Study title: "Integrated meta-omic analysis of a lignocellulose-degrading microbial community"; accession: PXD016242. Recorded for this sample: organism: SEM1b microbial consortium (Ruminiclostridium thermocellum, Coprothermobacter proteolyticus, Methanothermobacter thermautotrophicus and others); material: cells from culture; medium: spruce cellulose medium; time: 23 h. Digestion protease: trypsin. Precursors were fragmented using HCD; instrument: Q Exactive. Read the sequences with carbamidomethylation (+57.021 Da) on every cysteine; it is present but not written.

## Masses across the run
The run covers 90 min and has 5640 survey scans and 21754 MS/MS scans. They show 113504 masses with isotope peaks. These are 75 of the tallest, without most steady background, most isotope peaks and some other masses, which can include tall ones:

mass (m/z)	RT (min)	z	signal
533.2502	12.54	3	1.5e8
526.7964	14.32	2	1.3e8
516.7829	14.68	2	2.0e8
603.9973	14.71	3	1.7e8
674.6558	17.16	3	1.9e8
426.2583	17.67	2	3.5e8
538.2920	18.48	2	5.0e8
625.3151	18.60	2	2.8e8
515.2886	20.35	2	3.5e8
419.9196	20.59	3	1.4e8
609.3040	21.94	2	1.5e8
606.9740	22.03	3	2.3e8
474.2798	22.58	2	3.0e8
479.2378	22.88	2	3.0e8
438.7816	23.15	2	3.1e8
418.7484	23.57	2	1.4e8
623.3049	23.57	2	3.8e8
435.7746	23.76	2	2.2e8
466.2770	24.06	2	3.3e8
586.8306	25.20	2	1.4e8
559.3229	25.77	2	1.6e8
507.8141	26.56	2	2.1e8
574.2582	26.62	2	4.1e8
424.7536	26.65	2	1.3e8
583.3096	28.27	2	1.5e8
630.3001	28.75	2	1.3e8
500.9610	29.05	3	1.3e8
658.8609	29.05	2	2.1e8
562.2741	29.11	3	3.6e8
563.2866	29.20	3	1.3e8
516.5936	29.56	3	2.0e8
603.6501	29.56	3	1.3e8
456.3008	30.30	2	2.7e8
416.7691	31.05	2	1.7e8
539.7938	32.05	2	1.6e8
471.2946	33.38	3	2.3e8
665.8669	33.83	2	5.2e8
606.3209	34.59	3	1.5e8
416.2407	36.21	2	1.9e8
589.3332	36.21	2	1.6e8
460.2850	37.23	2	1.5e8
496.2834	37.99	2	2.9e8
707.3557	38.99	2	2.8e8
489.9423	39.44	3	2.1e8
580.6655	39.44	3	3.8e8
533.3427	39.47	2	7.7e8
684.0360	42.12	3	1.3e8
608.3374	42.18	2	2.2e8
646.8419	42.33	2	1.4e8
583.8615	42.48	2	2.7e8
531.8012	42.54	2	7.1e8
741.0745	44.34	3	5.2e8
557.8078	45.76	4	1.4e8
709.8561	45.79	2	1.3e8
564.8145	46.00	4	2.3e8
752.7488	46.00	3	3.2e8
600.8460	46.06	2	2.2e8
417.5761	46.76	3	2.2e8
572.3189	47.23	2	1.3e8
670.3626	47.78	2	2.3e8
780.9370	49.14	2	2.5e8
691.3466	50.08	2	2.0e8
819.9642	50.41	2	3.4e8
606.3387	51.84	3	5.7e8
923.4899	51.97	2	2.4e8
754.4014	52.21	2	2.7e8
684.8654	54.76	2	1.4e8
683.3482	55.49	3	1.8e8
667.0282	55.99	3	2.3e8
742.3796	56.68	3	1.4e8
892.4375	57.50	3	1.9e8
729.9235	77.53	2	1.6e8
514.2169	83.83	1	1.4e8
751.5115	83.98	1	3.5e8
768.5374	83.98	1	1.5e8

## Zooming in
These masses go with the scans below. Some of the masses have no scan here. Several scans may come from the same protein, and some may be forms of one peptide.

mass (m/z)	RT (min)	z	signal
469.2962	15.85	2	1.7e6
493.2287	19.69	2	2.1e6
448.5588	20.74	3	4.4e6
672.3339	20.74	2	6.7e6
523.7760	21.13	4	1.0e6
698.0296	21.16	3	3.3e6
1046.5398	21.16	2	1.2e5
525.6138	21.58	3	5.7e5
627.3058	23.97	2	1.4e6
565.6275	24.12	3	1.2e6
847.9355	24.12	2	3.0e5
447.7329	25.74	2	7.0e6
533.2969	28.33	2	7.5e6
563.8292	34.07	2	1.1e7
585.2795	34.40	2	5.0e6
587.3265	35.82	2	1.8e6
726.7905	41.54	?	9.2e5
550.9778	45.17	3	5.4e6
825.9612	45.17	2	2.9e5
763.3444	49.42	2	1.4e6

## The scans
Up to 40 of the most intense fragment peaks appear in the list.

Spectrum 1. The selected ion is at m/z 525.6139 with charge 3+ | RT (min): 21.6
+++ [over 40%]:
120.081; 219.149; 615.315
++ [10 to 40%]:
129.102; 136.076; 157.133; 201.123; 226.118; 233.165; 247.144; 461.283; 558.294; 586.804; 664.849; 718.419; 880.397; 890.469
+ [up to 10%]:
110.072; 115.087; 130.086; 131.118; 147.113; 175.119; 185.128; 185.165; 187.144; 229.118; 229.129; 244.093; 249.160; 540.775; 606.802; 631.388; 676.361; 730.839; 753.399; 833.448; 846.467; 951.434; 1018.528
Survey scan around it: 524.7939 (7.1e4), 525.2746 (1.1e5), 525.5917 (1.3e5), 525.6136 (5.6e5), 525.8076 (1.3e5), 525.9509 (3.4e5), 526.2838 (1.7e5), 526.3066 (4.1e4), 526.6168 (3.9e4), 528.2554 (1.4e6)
Annotation: immonium F at 120.081, y1-H2O at 129.102, y1-NH3 at 130.086, y1 at 147.113, a2 at 219.149, int PQ at 226.118, b2 at 247.144, y4 at 461.283, y11 2+ at 558.294, y12 2+ at 586.804, y13-NH3 2+ at 606.802, y13 2+ at 615.315, y6 at 631.388, y14 2+ at 664.849, y7 at 718.419, y8 at 833.448, y9 at 890.469, y10 at 1018.528
Likeliest peptide: FVVGGPQGDSGLTGRK
Match confidence: high

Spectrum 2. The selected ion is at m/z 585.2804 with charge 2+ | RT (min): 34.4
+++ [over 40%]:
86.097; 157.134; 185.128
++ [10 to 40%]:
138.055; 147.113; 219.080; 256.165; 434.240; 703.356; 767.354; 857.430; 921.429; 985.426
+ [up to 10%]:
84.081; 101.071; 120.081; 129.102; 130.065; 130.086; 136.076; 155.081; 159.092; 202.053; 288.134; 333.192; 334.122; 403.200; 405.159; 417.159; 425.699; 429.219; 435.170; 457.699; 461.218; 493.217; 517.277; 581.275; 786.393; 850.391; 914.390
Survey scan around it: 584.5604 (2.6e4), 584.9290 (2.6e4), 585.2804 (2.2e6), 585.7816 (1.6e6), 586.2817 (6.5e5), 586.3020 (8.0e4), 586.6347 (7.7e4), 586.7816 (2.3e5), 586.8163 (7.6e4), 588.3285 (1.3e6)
Annotation: immonium K-NH3 at 84.081, immonium L/I at 86.097, y1-H2O at 129.102, y1-NH3 at 130.086, y1 at 147.113, a2 at 157.134, immonium W at 159.092, b2 at 185.128, int AM[+15.9949] at 219.080, b3 at 256.165, int TW at 288.134, y2 at 333.192, int M[+15.9949]W at 334.122, b4 at 403.200, int AM[+15.9949]W at 405.159, int WM[+15.9949]T-H2O at 417.159, y6-CH4SO 2+ at 425.699, y3 at 434.240, int WM[+15.9949]T at 435.170, y6 2+ at 457.699, y7-CH4SO 2+ at 461.218, y7 2+ at 493.217, y4-CH4SO at 517.277, y4 at 581.275, y5-CH4SO at 703.356, y5 at 767.354, y6-CH4SO at 850.391, y6 at 914.390, y7-CH4SO at 921.429, y7 at 985.426
Likeliest peptide: ALAM[+15.9949]WM[+15.9949]TWK
Match confidence: high

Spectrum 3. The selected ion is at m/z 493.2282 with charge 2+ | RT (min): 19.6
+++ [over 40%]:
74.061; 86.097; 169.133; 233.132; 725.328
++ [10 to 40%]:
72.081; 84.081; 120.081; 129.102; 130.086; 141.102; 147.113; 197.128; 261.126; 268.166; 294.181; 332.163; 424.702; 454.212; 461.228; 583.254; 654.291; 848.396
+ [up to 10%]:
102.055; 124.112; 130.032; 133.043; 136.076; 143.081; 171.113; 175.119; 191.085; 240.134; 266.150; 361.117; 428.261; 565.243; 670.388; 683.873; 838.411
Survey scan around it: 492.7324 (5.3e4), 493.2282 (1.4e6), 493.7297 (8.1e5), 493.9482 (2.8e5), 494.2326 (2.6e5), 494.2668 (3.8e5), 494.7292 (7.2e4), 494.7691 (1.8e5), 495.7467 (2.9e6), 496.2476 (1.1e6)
Annotation: immonium K-NH3 at 84.081, immonium L/I at 86.097, immonium E at 102.055, immonium F at 120.081, y1-H2O at 129.102, y1-NH3 at 130.086, immonium C(cam) at 133.043, int AA at 143.081, y1 at 147.113, b2-CH4SO at 197.128, a2 at 233.132, b2 at 261.126, b3-CH4SO at 268.166, y2 at 294.181, b3 at 332.163, int AEC at 361.117, y3 at 454.212, parent-CH4SO 2+ at 461.228, y4-H2O at 565.243, y4 at 583.254, y5 at 654.291, y6 at 725.328, y7 at 838.411
Likeliest peptide: M[+15.9949]LAAECFK
Match confidence: high

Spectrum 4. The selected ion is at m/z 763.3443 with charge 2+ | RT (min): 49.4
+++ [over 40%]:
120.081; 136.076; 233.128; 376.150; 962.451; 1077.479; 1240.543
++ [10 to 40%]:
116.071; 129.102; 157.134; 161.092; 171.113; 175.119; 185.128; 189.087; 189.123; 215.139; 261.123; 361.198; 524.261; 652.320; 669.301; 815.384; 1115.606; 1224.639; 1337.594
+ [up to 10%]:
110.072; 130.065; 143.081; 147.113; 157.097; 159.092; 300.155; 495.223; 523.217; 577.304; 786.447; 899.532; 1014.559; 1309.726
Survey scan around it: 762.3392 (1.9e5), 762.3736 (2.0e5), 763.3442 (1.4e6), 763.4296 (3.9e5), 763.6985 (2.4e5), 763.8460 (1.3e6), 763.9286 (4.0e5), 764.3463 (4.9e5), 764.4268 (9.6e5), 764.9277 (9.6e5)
Annotation: immonium F at 120.081, immonium Y at 136.076, immonium W at 159.092, a2 at 161.092, y1 at 175.119, b2 at 189.087, int PY-CO at 233.128, int PY at 261.123, y2 at 361.198, int PYD at 376.150, int PYDF at 523.217, y3 at 524.261, y4 at 652.320, y9 2+ at 669.301, y5 at 815.384, y6 at 962.451, y7 at 1077.479, y8 at 1240.543, y9 at 1337.594
Likeliest peptide: TSPYDFYQYWR
Match confidence: high

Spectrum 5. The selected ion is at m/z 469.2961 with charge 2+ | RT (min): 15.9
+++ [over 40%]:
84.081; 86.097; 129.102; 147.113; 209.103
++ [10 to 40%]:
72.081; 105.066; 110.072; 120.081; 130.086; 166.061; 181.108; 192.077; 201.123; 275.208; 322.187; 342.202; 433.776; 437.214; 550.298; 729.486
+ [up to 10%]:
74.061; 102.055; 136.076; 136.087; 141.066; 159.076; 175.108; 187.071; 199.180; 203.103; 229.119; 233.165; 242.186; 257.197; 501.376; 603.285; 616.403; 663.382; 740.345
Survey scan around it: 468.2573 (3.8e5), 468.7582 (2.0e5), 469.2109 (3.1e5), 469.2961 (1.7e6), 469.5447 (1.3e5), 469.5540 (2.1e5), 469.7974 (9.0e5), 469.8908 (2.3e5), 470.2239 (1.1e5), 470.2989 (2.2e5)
Annotation: immonium V at 72.081, immonium K-NH3 at 84.081, immonium L/I at 86.097, immonium E at 102.055, immonium H at 110.072, y1-H2O at 129.102, y1-NH3 at 130.086, y1 at 147.113, a2 at 201.123, b2 at 229.119, y2-H2O at 257.197, y2 at 275.208, int HAL at 322.187, b4 at 437.214, y4 at 501.376, b5 at 550.298, b6 at 663.382
Likeliest peptide: VEHALLKK
Match confidence: high

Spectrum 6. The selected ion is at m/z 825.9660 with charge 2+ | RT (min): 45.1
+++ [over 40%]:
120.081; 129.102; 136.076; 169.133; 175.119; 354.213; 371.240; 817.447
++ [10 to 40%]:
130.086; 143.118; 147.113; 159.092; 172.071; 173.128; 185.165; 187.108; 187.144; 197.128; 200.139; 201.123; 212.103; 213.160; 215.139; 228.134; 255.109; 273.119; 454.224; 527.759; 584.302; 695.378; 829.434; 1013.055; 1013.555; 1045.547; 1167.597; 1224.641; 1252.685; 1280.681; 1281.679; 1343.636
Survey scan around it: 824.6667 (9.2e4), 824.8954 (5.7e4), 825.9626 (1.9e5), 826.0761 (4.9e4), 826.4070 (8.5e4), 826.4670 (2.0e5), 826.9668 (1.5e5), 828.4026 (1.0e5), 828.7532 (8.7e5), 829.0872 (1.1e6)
Annotation: immonium F at 120.081, immonium Y at 136.076, y1 at 175.119, y3-NH3 at 354.213, y3 at 371.240, b7 2+ at 454.224, b8 2+ at 527.759, b9 2+ at 584.302, parent-NH3 2+ at 817.447, b9 at 1167.597, a10 at 1252.685, b10 at 1280.681, b10 iso1 at 1281.679
Likeliest peptide: [-17.0265]-QPLREYHFLIPVR
Match confidence: fairly high

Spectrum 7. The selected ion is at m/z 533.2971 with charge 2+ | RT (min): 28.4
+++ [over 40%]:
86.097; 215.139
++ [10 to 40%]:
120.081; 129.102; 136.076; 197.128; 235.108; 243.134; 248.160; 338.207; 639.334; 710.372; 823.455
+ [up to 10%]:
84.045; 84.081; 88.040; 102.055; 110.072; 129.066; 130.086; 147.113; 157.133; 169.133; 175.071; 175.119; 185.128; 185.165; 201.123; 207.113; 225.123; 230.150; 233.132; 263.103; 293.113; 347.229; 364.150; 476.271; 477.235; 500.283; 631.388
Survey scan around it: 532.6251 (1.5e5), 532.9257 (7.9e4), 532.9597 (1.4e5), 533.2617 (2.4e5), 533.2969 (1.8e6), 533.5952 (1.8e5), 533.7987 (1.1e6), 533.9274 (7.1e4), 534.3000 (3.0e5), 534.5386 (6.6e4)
Annotation: immonium E-H2O at 84.045, immonium K-NH3 at 84.081, immonium L/I at 86.097, a1 at 102.055, y1-H2O at 129.102, y1-NH3 at 130.086, immonium Y at 136.076, y1 at 147.113, int LA-CO at 157.133, int LA at 185.128, int VT at 201.123, int AY-CO at 207.113, a2 at 215.139, b2-H2O at 225.123, y2-H2O at 230.150, int AY at 235.108, b2 at 243.134, y2 at 248.160, int YE at 293.113, b3-H2O at 338.207, y3 at 347.229, int AYE at 364.150, y4 at 476.271, int LAYE at 477.235, y5 at 639.334, y6 at 710.372, y7 at 823.455
Likeliest peptide: EILAYEVTK
Match confidence: high

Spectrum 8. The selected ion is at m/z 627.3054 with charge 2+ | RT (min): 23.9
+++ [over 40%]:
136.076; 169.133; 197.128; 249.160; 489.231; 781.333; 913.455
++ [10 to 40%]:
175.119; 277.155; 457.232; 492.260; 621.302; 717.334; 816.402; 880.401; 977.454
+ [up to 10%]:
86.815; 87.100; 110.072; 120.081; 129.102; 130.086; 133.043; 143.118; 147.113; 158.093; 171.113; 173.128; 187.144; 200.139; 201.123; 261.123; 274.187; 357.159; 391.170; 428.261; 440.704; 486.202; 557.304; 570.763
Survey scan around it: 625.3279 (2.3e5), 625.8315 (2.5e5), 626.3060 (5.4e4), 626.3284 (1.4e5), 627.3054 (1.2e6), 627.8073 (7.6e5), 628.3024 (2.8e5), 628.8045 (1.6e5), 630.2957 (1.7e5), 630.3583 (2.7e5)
Annotation: immonium C(cam) at 133.043, immonium Y at 136.076, y1-NH3 at 158.093, int PV-CO at 169.133, y1 at 175.119, int PV at 197.128, a2 at 249.160, int YP at 261.123, y2 at 274.187, b2 at 277.155, int PVC at 357.159, y6 2+ at 391.170, y4-CH4SO at 428.261, y7 2+ at 440.704, y8-CH4SO 2+ at 457.232, int PVCE at 486.202, y8 2+ at 489.231, y4 at 492.260, y5-CH4SO at 557.304, y9 2+ at 570.763, y5 at 621.302, y6-CH4SO at 717.334, y6 at 781.333, y7-CH4SO at 816.402, y7 at 880.401, y8-CH4SO at 913.455, y8 at 977.454
Likeliest peptide: IYPVCEAM[+15.9949]VR
Match confidence: high

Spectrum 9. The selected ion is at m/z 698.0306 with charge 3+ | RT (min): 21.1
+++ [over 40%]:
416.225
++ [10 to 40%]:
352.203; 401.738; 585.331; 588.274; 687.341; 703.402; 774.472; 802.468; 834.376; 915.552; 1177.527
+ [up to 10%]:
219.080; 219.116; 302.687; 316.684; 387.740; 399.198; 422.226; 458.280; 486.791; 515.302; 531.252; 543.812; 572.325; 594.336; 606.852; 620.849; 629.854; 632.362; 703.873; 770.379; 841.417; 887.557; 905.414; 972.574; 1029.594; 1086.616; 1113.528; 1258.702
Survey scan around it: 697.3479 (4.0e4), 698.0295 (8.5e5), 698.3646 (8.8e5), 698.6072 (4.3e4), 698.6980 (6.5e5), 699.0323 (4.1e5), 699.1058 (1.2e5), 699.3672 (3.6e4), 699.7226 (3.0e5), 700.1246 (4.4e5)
Annotation: int AM[+15.9949] at 219.080, b6 2+ at 316.684, b7 2+ at 352.203, y4-NH3 at 399.198, b8 2+ at 401.738, y4 at 416.225, b4 at 422.226, b9 2+ at 458.280, b10 2+ at 486.791, b11 2+ at 515.302, y5 at 531.252, b12 2+ at 543.812, b13-H2O 2+ at 585.331, y6 at 588.274, b13 2+ at 594.336, b14-H2O 2+ at 620.849, b14 2+ at 629.854, b6 at 632.362, y7 at 687.341, b7 at 703.402, y8-CH4SO at 770.379, a8 at 774.472, b8 at 802.468, y8 at 834.376, y9-CH4SO at 841.417, a9 at 887.557, y9 at 905.414, b9 at 915.552, b10 at 972.574, b11 at 1029.594, b12 at 1086.616, y13-CH4SO at 1113.528, y13 at 1177.527, b14 at 1258.702
Likeliest peptide: AGHRPIAVLGGGTAM[+15.9949]VGDPSGR
Match confidence: high

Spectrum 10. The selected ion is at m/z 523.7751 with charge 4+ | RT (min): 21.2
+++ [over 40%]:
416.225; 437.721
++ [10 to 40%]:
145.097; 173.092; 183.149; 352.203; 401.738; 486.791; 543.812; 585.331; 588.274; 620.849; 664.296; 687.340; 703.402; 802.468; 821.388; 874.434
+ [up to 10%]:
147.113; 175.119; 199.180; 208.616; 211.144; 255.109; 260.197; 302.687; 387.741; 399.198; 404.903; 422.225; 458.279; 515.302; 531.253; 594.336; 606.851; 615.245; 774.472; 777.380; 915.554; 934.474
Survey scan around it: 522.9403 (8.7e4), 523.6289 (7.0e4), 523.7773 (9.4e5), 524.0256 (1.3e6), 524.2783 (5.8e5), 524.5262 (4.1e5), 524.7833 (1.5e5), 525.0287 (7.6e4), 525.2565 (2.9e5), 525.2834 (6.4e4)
Same neutral mass as scan 9, at another charge and at about the same time. Shared peaks include scan 9's b10 2+, b11 2+, b12 2+, b13 2+, y4, y5, y6 and y7.
Annotation: int TA-CO at 145.097, int TA at 173.092, y1 at 175.119, int PI-CO at 183.149, y4 2+ at 208.616, int PI at 211.144, b7 2+ at 352.203, y4-NH3 at 399.198, b8 2+ at 401.738, y4 at 416.225, b4 at 422.225, b9 2+ at 458.279, b10 2+ at 486.791, b11 2+ at 515.302, y5 at 531.253, b12 2+ at 543.812, b13-H2O 2+ at 585.331, y6 at 588.274, b13 2+ at 594.336, b14-H2O 2+ at 620.849, y7 at 687.340, b7 at 703.402, a8 at 774.472, b8 at 802.468, b9 at 915.554
Likeliest peptide: AGHRPIAVLGGGTAM[+15.9949]VGDPSGR
Match confidence: high

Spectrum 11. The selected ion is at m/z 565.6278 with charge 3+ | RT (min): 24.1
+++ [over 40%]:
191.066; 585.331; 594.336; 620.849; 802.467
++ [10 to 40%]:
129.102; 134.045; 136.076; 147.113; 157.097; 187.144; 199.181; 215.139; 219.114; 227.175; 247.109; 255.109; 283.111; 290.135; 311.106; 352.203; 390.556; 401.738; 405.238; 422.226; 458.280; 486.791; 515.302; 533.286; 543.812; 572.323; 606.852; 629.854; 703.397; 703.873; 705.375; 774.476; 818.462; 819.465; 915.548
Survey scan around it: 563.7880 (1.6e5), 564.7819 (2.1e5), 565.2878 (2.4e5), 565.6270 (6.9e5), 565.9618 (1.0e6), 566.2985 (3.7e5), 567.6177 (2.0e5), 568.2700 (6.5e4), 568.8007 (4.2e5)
Against scan 9, the neutral mass is about 397.21 Da lighter. Recurring here: scan 9's b8 2+, b9, b9 2+, b10 2+, b11 2+, b12 2+, b13 2+ and b14 2+. Shifted by that mass: scan 9's y5 to 134.045 (y1 here), y6 to 191.066 (y2 here), y7 to 290.135 (y3 here).
Annotation: int VG-CO at 129.102, y1 at 134.045, int VG at 157.097, y2 at 191.066, int M[+15.9949]V at 247.109, y3 at 290.135, b7 2+ at 352.203, b8 2+ at 401.738, b4 at 422.226, b9 2+ at 458.280, b10 2+ at 486.791, b11 2+ at 515.302, b12 2+ at 543.812, b13-H2O 2+ at 585.331, b13 2+ at 594.336, b14-H2O 2+ at 620.849, b14 2+ at 629.854, b7 at 703.397, a8 at 774.476, b8 at 802.467, b9 at 915.548
Likeliest peptide: AGHRPIAVLGGGTAM[+15.9949]VGD
Match confidence: high

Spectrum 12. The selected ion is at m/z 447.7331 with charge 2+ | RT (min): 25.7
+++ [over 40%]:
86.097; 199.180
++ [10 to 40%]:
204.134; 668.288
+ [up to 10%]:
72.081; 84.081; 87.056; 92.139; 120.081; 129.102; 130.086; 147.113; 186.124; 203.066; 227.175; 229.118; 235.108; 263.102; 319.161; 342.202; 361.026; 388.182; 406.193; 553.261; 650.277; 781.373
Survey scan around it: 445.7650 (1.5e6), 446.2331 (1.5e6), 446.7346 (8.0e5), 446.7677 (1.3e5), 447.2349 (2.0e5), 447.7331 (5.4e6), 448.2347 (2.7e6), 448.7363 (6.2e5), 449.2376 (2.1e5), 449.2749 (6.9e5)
Annotation: immonium K-NH3 at 84.081, immonium L/I at 86.097, immonium F at 120.081, y1-H2O at 129.102, y1-NH3 at 130.086, y1 at 147.113, y2-H2O at 186.124, a2 at 199.180, int SD at 203.066, y2 at 204.134, b2 at 227.175, int ID at 229.118, int FS at 235.108, int DF at 263.102, y3 at 319.161, b3 at 342.202, y4-H2O at 388.182, y4 at 406.193, y5 at 553.261, y6-H2O at 650.277, y6 at 668.288, y7 at 781.373
Likeliest peptide: LIDFSDGK
Match confidence: high

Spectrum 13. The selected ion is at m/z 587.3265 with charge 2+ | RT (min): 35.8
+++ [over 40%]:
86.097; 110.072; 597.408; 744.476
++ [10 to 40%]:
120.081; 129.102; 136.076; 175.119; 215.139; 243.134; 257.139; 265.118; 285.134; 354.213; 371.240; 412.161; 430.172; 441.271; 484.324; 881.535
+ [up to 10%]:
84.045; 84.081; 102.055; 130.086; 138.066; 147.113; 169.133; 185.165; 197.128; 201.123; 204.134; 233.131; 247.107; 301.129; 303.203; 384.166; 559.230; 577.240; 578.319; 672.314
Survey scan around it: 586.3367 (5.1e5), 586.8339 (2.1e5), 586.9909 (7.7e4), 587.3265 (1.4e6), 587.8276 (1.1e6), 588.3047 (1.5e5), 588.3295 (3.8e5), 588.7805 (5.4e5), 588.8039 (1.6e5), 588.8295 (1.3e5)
Annotation: immonium E-H2O at 84.045, immonium L/I at 86.097, a1 at 102.055, immonium H at 110.072, immonium F at 120.081, immonium Y at 136.076, int PV-CO at 169.133, y1 at 175.119, int PV at 197.128, int HF-CO at 257.139, a2 at 265.118, int HF at 285.134, int YH at 301.129, y3-NH3 at 354.213, y3 at 371.240, b3-H2O at 412.161, b3 at 430.172, y7 2+ at 441.271, y4 at 484.324, b4-H2O at 559.230, b4 at 577.240, parent-H2O 2+ at 578.319, y5 at 597.408, b5-H2O at 672.314, y6 at 744.476, y7 at 881.535
Likeliest peptide: EYHFLIPVR
Match confidence: high

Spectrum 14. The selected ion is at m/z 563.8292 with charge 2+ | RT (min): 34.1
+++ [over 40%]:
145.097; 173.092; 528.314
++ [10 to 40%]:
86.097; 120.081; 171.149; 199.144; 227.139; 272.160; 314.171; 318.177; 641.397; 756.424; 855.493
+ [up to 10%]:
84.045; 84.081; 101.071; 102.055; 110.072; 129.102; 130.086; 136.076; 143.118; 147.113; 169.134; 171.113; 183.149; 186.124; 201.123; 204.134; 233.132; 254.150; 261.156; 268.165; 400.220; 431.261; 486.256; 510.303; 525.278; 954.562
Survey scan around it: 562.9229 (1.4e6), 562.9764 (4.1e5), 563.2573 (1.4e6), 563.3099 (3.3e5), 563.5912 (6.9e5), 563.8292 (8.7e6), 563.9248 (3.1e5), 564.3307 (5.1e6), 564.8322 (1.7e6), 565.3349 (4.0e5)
Annotation: immonium K-NH3 at 84.081, immonium L/I at 86.097, y1-H2O at 129.102, y1-NH3 at 130.086, int AV-CO at 143.118, a2 at 145.097, y1 at 147.113, int AV at 171.113, int VV-CO at 171.149, b2 at 173.092, y2-H2O at 186.124, int VV at 199.144, y2 at 204.134, b3-H2O at 254.150, y3 at 261.156, int PLG at 268.165, b3 at 272.160, int VVD at 314.171, y4 at 318.177, y5 at 431.261, b5 at 486.256, y6 at 528.314, y7 at 641.397, y8 at 756.424, y9 at 855.493, y10 at 954.562
Likeliest peptide: TAVVDIPLGGGK
Match confidence: high

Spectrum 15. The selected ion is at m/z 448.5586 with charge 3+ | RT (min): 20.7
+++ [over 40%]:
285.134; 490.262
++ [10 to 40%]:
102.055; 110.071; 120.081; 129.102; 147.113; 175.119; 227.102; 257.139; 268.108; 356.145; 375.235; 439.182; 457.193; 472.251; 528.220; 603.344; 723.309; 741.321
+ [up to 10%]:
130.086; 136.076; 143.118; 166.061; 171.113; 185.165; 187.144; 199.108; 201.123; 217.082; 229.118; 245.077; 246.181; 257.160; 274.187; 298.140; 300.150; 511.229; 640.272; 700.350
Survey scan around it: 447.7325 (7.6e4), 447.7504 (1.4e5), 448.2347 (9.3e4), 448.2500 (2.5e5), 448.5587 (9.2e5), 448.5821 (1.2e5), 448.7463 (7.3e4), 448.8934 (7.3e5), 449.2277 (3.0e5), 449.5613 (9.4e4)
Annotation: immonium E at 102.055, immonium H at 110.071, immonium F at 120.081, y1 at 175.119, int PE-CO at 199.108, int TV at 201.123, int DT at 217.082, int PE at 227.102, int ID at 229.118, a2 at 257.139, y2-NH3 at 257.160, y2 at 274.187, b2 at 285.134, int PEE at 356.145, y3 at 375.235, int PEET at 457.193, y4-H2O at 472.251, y4 at 490.262, b4 at 511.229, y5 at 603.344, b5 at 640.272, b6-H2O at 723.309, b6 at 741.321
Likeliest peptide: FHPEETIDTVR
Match confidence: high

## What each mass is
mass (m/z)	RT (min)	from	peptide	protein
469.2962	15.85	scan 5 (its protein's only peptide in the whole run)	VEHALLKK	yhfW (rests on one peptide)
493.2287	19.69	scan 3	M[+15.9949]LAAECFK	tyrS
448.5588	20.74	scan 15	FHPEETIDTVR	gdhA
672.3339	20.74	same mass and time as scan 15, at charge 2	FHPEETIDTVR	gdhA
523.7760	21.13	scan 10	AGHRPIAVLGGGTAM[+15.9949]VGDPSGR	tyrS
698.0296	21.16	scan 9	AGHRPIAVLGGGTAM[+15.9949]VGDPSGR	tyrS
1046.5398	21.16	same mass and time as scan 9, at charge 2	AGHRPIAVLGGGTAM[+15.9949]VGDPSGR	tyrS
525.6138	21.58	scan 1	FVVGGPQGDSGLTGRK	metK2
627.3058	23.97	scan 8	IYPVCEAM[+15.9949]VR	aroC
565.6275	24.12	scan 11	AGHRPIAVLGGGTAM[+15.9949]VGD	tyrS
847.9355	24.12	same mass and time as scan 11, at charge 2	AGHRPIAVLGGGTAM[+15.9949]VGD	tyrS
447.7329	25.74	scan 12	LIDFSDGK	tyrS
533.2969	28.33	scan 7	EILAYEVTK	tyrS
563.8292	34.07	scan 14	TAVVDIPLGGGK	gdhA
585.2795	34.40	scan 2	ALAM[+15.9949]WM[+15.9949]TWK	gdhA
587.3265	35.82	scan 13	EYHFLIPVR	gdhA
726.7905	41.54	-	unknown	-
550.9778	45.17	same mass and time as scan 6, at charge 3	[-17.0265]-QPLREYHFLIPVR	gdhA
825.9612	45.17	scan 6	[-17.0265]-QPLREYHFLIPVR	gdhA
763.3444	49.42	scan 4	TSPYDFYQYWR	tyrS

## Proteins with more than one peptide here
- Scans 2, 6, 13, 14 and 15: 5 peptides of Glutamate dehydrogenase (gdhA, L7VIT7, Thermoclostridium stercorarium). These scans cover residues 35-47 and 76-107 of its 422 residues.
- Scans 3, 4, 7, 9, 10, 11 and 12: 6 peptides of Tyrosine--tRNA ligase (tyrS, L7VLL2, Thermoclostridium stercorarium). These scans cover residues 63-84, 110-117, 148-155, 245-255 and 293-301 of its 410 residues.